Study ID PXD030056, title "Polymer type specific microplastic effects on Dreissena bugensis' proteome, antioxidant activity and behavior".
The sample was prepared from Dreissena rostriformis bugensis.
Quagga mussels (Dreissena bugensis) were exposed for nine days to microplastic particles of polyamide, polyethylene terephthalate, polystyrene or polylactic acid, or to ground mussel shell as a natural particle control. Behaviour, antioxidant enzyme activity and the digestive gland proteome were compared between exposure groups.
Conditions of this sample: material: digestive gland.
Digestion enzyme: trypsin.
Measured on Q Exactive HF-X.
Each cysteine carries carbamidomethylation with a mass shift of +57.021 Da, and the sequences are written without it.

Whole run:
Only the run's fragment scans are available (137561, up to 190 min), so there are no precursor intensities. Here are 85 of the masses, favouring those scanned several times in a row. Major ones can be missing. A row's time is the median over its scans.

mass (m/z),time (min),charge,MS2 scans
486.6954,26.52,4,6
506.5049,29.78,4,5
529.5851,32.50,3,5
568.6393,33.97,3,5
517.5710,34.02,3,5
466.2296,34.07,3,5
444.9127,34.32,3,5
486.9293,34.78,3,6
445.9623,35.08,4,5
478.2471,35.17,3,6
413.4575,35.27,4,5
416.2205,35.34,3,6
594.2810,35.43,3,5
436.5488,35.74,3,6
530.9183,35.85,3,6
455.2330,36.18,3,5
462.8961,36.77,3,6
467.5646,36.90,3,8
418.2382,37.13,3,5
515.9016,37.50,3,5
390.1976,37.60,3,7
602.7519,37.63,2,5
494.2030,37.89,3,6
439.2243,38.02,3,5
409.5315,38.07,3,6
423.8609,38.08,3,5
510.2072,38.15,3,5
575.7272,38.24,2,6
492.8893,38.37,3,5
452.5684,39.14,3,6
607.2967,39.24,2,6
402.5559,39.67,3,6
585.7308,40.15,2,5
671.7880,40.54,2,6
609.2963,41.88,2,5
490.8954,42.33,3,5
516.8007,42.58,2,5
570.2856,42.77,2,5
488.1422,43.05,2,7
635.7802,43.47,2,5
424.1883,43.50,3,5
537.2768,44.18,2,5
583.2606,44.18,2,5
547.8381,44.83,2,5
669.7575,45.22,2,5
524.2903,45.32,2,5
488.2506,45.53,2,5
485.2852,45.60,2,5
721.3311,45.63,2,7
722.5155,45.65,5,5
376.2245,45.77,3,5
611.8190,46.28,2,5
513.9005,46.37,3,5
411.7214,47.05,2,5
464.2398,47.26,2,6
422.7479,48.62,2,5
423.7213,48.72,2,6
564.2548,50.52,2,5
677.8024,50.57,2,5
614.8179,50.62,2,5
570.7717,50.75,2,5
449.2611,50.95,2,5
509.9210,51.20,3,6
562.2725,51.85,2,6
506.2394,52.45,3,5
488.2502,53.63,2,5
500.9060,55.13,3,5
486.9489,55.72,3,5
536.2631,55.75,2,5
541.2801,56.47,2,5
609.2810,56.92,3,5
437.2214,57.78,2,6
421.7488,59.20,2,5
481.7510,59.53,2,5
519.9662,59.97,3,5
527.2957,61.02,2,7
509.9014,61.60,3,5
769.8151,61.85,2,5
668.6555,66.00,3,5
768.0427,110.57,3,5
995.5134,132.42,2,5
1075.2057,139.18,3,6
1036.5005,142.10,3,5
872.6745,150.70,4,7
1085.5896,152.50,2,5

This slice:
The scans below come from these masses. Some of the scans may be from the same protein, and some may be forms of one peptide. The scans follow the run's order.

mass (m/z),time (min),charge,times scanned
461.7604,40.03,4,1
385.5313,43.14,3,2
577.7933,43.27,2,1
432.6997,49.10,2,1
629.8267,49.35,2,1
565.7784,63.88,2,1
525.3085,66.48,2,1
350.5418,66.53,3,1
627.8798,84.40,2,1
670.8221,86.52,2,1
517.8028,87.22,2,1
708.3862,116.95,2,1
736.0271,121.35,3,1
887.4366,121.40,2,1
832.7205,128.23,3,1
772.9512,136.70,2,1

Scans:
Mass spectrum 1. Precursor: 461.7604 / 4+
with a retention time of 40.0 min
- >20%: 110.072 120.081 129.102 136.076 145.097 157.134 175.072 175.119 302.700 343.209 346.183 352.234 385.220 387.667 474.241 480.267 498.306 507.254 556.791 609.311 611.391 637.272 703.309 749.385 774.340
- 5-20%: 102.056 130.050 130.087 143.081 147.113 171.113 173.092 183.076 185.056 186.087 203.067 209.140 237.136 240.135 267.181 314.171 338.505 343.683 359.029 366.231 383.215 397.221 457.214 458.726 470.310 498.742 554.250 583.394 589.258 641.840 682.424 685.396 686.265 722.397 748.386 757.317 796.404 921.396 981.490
Peptide call: HVKPVAVVPTEPERER picked at isotope +1 (confidence 90%)
Ion assignments:
ion	m/z
y1	175.119
y5++	343.683
y7++	458.726
y8++	507.254
y8+++	338.505
y9++	556.791
y11++	641.840
b2	237.136
b7++	366.231
y8-NH3++	498.742
a2	209.140
PTEPE internal	554.250
immonium E	102.056
immonium H	110.072

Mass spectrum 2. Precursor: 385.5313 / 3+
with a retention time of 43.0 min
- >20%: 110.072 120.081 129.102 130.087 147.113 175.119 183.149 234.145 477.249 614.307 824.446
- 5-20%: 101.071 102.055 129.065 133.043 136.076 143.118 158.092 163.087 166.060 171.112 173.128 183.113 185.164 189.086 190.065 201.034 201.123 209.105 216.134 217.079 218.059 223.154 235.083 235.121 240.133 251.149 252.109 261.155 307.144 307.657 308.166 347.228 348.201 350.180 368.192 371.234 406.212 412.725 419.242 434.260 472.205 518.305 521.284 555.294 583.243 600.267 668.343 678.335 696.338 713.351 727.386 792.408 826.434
Peptide call: LGCPIHAVCK (confidence 99%)
Ion assignments:
ion	m/z
y1	147.113
y2	307.144
y3	406.212
y4	477.249
y5	614.307
y5++	307.657
y6	727.386
y7	824.446
y7++	412.725
b2	171.112
b6	678.335
y1-H2O	129.102
y1-NH3	130.087
a2	143.118
PIH internal	348.201
PIHA internal	419.242
PIHAV internal	518.305
immonium H	110.072
immonium C(cam)	133.043

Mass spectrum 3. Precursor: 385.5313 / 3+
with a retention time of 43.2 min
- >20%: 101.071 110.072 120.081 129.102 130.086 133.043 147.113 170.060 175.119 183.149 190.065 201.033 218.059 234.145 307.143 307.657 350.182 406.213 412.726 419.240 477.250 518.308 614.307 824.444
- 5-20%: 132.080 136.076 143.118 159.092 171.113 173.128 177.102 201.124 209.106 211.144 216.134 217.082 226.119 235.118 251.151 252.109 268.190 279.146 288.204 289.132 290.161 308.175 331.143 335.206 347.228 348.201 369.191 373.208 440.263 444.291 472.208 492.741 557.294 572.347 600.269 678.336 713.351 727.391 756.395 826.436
Same precursor as scan 2 and at about the same time. Recurring here: scan 2's y2, y3, y4, y5, y5++, y6, y7 and y7++.
Peptide call: LGCPIHAVCK (confidence 99%)
Ion assignments:
ion	m/z
y1	147.113
y2	307.143
y3	406.213
y4	477.250
y5	614.307
y5++	307.657
y6	727.391
y7	824.444
y7++	412.726
y8++	492.741
b2	171.113
b3	331.143
b6	678.336
y1-H2O	129.102
y1-NH3	130.086
y2-H2O	289.132
a2	143.118
PIH internal	348.201
PIHA internal	419.240
PIHAV internal	518.308
immonium H	110.072
immonium C(cam)	133.043

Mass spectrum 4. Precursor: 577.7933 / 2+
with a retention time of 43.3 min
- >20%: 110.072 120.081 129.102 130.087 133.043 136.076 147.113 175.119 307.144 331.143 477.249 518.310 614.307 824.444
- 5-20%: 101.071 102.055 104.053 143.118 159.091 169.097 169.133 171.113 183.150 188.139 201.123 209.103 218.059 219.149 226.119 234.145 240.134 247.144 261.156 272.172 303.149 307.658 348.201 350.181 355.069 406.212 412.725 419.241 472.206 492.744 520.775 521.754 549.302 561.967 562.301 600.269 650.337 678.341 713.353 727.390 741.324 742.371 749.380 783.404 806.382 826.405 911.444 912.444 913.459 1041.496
The same neutral mass as scan 2, at another charge and at about the same time. The peaks in common include scan 2's y2, y3, y4, y5, y5++, y6, y7 and y7++.
Peptide call: LGCPIHAVCK (confidence 99%)
Ion assignments:
ion	m/z
y1	147.113
y2	307.144
y3	406.212
y4	477.249
y5	614.307
y5++	307.658
y6	727.390
y7	824.444
y7++	412.725
y8++	492.744
y9	1041.496
b2	171.113
b3	331.143
b6	678.341
b7	749.380
y1-H2O	129.102
y1-NH3	130.087
a2	143.118
a3	303.149
PIH internal	348.201
PIHA internal	419.241
PIHAV internal	518.310
immonium H	110.072
immonium C(cam)	133.043

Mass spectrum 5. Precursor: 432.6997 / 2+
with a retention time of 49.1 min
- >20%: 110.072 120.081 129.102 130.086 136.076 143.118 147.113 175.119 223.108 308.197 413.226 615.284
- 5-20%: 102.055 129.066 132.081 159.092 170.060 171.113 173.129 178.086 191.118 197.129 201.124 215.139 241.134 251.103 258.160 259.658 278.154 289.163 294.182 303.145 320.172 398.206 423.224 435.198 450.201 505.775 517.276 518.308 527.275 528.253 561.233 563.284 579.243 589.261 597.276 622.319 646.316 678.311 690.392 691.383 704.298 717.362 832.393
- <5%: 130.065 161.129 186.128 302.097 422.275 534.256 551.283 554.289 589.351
Peptide call: WVEGDMK (confidence 90%)
Ion assignments:
ion	m/z
y1	147.113
y2	278.154
y4	450.201
y5	579.243
y6	678.311
y1-H2O	129.102
y1-NH3	130.086
y5-H2O	561.233
a2	258.160
immonium E	102.055
immonium W	159.092

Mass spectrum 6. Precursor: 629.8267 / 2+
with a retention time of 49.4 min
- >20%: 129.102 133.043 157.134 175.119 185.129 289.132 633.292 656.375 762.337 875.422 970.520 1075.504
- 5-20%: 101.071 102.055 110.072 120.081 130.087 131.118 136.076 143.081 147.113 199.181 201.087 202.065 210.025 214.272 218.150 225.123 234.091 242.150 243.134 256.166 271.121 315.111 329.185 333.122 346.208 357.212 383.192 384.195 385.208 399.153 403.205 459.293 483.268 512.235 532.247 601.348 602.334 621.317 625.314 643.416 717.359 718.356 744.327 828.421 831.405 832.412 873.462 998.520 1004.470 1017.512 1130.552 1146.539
Peptide call: KCPDDALLQAK (confidence 99%)
Ion assignments:
ion	m/z
y1	147.113
y2	218.150
y3	346.208
y4	459.293
y6	643.416
y8	873.462
y9	970.520
y10	1130.552
b2	289.132
y1-H2O	129.102
y1-NH3	130.087
y3-NH3	329.185
b2-H2O	271.121
parent-NH3++	621.317
immonium Q	101.071
immonium C(cam)	133.043

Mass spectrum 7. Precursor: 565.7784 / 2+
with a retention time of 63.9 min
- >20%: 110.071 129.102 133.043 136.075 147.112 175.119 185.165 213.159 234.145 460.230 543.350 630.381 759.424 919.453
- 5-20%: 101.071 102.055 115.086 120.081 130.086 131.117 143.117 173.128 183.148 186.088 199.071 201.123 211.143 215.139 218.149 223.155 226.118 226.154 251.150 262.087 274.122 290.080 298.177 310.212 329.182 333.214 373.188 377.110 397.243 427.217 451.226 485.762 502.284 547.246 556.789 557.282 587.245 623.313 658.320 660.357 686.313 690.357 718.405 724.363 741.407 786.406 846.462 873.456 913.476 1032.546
Compared with scan 6, this peptide measures about 128.10 Da lighter. The peaks in common include that scan's y1, y2 and y8.
Peptide call: CPDDALLQAK (confidence 90%)
Ion assignments:
ion	m/z
y1	147.112
y2	218.149
y8	873.456
y9++	485.762
y1-H2O	129.102
y1-NH3	130.086
y2-NH3	201.123
y3-NH3	329.182
y7-NH3	741.407
a1	133.043
immonium Q	101.071

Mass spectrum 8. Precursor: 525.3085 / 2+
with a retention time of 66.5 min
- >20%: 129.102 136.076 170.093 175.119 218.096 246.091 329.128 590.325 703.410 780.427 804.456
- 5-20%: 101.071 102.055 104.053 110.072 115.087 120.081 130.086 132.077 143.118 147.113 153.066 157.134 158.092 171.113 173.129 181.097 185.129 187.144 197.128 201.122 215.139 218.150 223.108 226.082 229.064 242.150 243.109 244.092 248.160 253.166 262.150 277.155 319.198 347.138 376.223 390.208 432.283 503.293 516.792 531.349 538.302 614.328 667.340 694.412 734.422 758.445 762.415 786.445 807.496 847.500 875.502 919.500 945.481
Peptide call: LRIESYIR (confidence 99%)
Ion assignments:
ion	m/z
y1	175.119
y4	538.302
y5	667.340
y6	780.427
b6	762.415
b7	875.502
y1-NH3	158.092
y7-NH3	919.500
b2-NH3	253.166
a6	734.422
a7	847.500
parent-NH3++	516.792
immonium E	102.055
immonium Y	136.076
Looks chimeric with: NMTISLQSR (2+, m/z 525.27): b2 246.091, y2 262.150, b3 347.138, y3 390.208, y4 503.293, y5 590.325, y6 703.410, y7 804.456

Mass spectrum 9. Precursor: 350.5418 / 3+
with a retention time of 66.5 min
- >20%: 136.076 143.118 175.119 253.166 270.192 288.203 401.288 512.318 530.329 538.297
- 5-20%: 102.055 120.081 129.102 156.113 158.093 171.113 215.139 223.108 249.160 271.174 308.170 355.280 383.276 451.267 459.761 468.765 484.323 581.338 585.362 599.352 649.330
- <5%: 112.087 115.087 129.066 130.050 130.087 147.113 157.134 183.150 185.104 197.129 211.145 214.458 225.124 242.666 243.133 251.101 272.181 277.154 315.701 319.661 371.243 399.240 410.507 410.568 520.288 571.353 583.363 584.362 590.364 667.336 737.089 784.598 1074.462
The same neutral mass as scan 8, at another charge and at about the same time. The peaks in common include scan 8's y1, y4 and y5.
Peptide call: LRIESYIR (confidence 99%)
Ion assignments:
ion	m/z
y1	175.119
y2	288.203
y3	451.267
y4	538.297
y5	667.336
y7++	468.765
b2	270.192
b3	383.276
b4	512.318
b5	599.352
y1-NH3	158.093
y2-NH3	271.174
y4-H2O	520.288
y5-H2O	649.330
y7-H2O++	459.761
b2-NH3	253.166
b5-H2O	581.338
a3	355.280
a4	484.323
a5	571.353
IE-CO internal	215.139
SY-CO internal	223.108
IE-H2O internal	225.124
IE internal	243.133
YI-CO internal	249.160
SY internal	251.101
YI internal	277.154
immonium E	102.055
immonium R-NH3	112.087
immonium Y	136.076

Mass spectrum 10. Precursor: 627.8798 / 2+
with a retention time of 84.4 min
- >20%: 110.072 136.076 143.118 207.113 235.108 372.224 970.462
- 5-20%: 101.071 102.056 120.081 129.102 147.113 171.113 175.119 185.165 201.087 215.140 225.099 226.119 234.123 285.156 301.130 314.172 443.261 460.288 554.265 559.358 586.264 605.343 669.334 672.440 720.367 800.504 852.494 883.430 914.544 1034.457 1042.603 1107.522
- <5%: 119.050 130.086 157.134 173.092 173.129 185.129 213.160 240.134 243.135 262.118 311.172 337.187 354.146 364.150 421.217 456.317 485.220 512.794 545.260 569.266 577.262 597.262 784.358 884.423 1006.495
Peptide call: VLQNQLVTALR (confidence 90%)
Ion assignments:
ion	m/z
y1	175.119
y4	460.288
y5	559.358
y6	672.440
y7	800.504
y8	914.544
y9	1042.603
b2	213.160
y4-NH3	443.261
y9-H2O++	512.794
a2	185.165
immonium Q	101.071

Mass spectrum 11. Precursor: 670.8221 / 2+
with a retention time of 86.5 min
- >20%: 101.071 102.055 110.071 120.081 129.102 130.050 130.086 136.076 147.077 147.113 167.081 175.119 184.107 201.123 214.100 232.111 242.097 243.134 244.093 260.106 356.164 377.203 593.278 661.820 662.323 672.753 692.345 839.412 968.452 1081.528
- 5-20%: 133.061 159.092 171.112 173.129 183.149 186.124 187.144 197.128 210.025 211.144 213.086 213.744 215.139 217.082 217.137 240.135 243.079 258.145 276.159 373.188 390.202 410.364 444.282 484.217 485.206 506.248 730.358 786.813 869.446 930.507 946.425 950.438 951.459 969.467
Peptide call: QMLEFVSETEK (confidence 99%)
Ion assignments:
ion	m/z
y1	147.113
y2	276.159
y3	377.203
y4	506.248
y5	593.278
y6	692.345
y7	839.412
y8	968.452
y9	1081.528
b2	260.106
b3	373.188
y1-H2O	129.102
y1-NH3	130.086
y2-H2O	258.145
y8-H2O	950.438
b2-H2O	242.097
b2-NH3	243.079
b3-NH3	356.164
b4-H2O	484.217
b4-NH3	485.206
b6-H2O	730.358
b8-H2O	946.425
a1	101.071
a2	232.111
parent-H2O++	661.820
parent-NH3++	662.323
LE-CO internal	215.139
SE internal	217.082
LE internal	243.134
LEF internal	390.202
immonium E	102.055
immonium F	120.081

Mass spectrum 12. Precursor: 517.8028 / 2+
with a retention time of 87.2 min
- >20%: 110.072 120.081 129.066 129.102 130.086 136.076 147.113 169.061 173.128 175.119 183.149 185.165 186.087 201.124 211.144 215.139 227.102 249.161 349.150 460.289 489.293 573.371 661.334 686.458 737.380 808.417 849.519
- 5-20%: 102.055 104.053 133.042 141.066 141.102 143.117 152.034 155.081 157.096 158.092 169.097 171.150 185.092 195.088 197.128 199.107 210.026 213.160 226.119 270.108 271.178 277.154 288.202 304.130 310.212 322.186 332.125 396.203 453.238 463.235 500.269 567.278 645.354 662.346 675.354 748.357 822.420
Peptide call: GQYILTALR (confidence 99%)
Ion assignments:
ion	m/z
y1	175.119
y2	288.202
y4	460.289
y5	573.371
y6	686.458
y7	849.519
y8++	489.293
b2	186.087
b3	349.150
y2-NH3	271.178
b2-NH3	169.061
b3-NH3	332.125
a2	158.092
LT-H2O internal	197.128
LT internal	215.139
YI-CO internal	249.161
YI internal	277.154
immonium Y	136.076

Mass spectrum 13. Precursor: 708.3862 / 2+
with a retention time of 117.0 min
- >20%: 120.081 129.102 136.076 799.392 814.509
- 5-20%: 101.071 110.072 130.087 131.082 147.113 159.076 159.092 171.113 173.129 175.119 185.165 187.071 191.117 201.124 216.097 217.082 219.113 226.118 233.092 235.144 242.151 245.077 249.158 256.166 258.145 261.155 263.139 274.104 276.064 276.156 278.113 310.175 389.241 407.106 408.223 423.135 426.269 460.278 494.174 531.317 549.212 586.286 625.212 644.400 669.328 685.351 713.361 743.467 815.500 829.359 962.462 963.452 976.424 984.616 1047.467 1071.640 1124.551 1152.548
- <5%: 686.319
Peptide call: SAGESGLAVLAAIEK (confidence 90%)
Ion assignments:
ion	m/z
y1	147.113
y2	276.156
y3	389.241
y4	460.278
y5	531.317
y6	644.400
y7	743.467
y8	814.509
y10	984.616
y11	1071.640
b2	159.076
b3	216.097
y1-H2O	129.102
y1-NH3	130.087
y2-H2O	258.145
a2	131.082
GLA internal	242.151
LAA internal	256.166
GES internal	274.104

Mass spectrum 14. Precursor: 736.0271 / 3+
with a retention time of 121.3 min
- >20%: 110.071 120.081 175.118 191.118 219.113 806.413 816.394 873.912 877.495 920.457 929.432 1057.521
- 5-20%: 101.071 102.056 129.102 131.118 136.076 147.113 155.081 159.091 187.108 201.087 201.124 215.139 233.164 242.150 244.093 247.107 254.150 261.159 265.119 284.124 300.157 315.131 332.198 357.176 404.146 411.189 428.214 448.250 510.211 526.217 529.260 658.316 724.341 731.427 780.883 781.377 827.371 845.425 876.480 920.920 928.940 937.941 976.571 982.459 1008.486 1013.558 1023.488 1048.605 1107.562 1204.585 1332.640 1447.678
Peptide call: AFIQDALDQFHNPNFTTAR (confidence 99%)
Ion assignments:
ion	m/z
y1	175.118
y4	448.250
y7	806.413
y8	920.457
y9	1057.521
y9++	529.260
y10	1204.585
y11	1332.640
y12	1447.678
y12++	724.341
y13++	780.883
y14++	816.394
y15++	873.912
y16++	937.941
b2	219.113
b3	332.198
y11-NH3++	658.316
y16-H2O++	928.940
y16-NH3++	929.432
a2	191.118
FI-CO internal	233.164
IQ internal	242.150
QD internal	244.093
FI internal	261.159
DAL internal	300.157
QDA internal	315.131
IQD internal	357.176
IQDA internal	428.214
immonium Q	101.071
immonium H	110.071
immonium F	120.081

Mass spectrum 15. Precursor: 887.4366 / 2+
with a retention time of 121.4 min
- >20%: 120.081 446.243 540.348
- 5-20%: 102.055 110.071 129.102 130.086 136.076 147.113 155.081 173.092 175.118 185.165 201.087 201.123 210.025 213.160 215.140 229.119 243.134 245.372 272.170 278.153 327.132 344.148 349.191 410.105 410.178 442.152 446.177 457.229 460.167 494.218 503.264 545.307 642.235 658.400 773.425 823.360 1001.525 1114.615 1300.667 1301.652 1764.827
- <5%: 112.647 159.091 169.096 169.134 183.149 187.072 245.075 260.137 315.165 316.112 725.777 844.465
Peptide call: AEDGTGEIDLDIVPAMK (confidence 99%)
Ion assignments:
ion	m/z
y1	147.113
y2	278.153
y3	349.191
y4	446.243
y5	545.307
y6	658.400
y7	773.425
y9	1001.525
y10	1114.615
y12	1300.667
b2	201.087
b3	316.112
y1-H2O	129.102
y1-NH3	130.086
b7-H2O	642.235
a2	173.092
PA internal	169.096
IV-CO internal	185.165
GE internal	187.072
ID-CO internal	201.123
IV internal	213.160
EI-CO internal	215.140
ID internal	229.119
EI internal	243.134
ED internal	245.075
DLD internal	344.148
IDLD internal	457.229
immonium E	102.055

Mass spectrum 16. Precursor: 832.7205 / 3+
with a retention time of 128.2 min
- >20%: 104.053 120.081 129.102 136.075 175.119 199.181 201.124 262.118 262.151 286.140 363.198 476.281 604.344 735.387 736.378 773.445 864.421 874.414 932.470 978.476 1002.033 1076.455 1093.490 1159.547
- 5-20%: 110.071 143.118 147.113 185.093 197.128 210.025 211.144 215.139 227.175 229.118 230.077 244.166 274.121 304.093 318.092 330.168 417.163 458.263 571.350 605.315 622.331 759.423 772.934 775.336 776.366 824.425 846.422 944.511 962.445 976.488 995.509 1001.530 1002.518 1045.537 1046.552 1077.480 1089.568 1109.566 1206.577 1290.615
Peptide call: SDDVKTEVIGDMLDNEMQLTSR (confidence 99%)
Ion assignments:
ion	m/z
y1	175.119
y2	262.151
y3	363.198
y4	476.281
y5	604.344
y6	735.387
y7	864.421
y8	978.476
y9	1093.490
y10	1206.577
b3	318.092
b4	417.163
b7	775.336
b8	874.414
b11	1159.547
y4-H2O	458.263
y7-H2O	846.422
y9-NH3	1076.455
LT-H2O internal	197.128
EV-CO internal	201.124
LT internal	215.139
EV internal	229.118
DN internal	230.077
IGD internal	286.140
GDM internal	304.093
TEV internal	330.168
immonium M	104.053

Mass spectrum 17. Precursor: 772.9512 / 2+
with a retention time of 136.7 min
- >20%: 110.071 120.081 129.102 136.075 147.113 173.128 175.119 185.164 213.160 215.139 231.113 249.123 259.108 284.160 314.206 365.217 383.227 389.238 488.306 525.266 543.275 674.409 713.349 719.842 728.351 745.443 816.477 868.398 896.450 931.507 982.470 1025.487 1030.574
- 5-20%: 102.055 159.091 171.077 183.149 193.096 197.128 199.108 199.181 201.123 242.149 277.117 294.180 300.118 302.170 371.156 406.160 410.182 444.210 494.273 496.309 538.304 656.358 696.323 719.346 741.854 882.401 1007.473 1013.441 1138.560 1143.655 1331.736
Peptide call: VLTSIVDAASVIVEK picked at isotope +1 (confidence 98%)
Ion assignments:
ion	m/z
y1	147.113
y4	488.306
y6	674.409
y7	745.443
y8	816.477
y9	931.507
y10	1030.574
y11	1143.655
y13	1331.736
b2	213.160
b3	314.206
y1-H2O	129.102
b4-H2O	383.227
b5-H2O	496.309
a2	185.164
LTS-H2O internal	284.160
LTS internal	302.170
immonium E	102.055

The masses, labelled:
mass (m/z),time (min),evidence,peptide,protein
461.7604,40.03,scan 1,HVKPVAVVPTEPERER picked at isotope +1,Huntingtin interacting protein 1 (A0A9D4N3U3)
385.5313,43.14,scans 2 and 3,LGCPIHAVCK,a variant or close relative of Mab-21-like nucleotidyltransferase domain-containing protein (A0A9D4HDE1)
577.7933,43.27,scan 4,LGCPIHAVCK,a variant or close relative of Mab-21-like nucleotidyltransferase domain-containing protein (A0A9D4HDE1)
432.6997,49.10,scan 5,WVEGDMK,Mab-21-like nucleotidyltransferase domain-containing protein (A0A9D4HDE1)
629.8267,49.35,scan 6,KCPDDALLQAK,Mab-21-like nucleotidyltransferase domain-containing protein (A0A9D4HDE1)
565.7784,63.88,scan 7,CPDDALLQAK,Mab-21-like nucleotidyltransferase domain-containing protein (A0A9D4HDE1)
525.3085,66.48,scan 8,LRIESYIR,Mab-21-like nucleotidyltransferase domain-containing protein (A0A9D4HDE1)
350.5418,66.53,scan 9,LRIESYIR,Mab-21-like nucleotidyltransferase domain-containing protein (A0A9D4HDE1)
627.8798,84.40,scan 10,VLQNQLVTALR,Mab-21-like nucleotidyltransferase domain-containing protein (A0A9D4HDE1)
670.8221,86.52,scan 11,QMLEFVSETEK,Mab-21-like nucleotidyltransferase domain-containing protein (A0A9D4HDE1)
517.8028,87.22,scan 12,GQYILTALR,a variant or close relative of Mab-21-like nucleotidyltransferase domain-containing protein (A0A9D4HDE1)
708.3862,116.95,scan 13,SAGESGLAVLAAIEK,Huntingtin interacting protein 1 (A0A9D4N3U3)
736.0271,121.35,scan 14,AFIQDALDQFHNPNFTTAR,Huntingtin interacting protein 1 (A0A9D4N3U3)
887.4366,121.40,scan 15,AEDGTGEIDLDIVPAMK,a variant or close relative of Mab-21-like nucleotidyltransferase domain-containing protein (A0A9D4HDE1)
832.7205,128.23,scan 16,SDDVKTEVIGDMLDNEMQLTSR,Huntingtin interacting protein 1 (A0A9D4N3U3)
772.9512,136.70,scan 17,VLTSIVDAASVIVEK picked at isotope +1,a variant or close relative of Mab-21-like nucleotidyltransferase domain-containing protein (A0A9D4HDE1)

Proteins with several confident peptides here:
- Scans 1, 13, 14 and 16: 4 peptides of Huntingtin interacting protein 1 (DPMN_011321, A0A9D4N3U3, Dreissena polymorpha). These scans cover residues 297-312, 697-715, 792-806 and 835-856 of its 1089 residues.
- Scans 2, 3, 4, 5, 6, 7, 8, 9, 10, 11, 12, 15 and 17: 10 peptides of Mab-21-like nucleotidyltransferase domain-containing protein (DPMN_102879, A0A9D4HDE1, Dreissena polymorpha) or of its close relatives.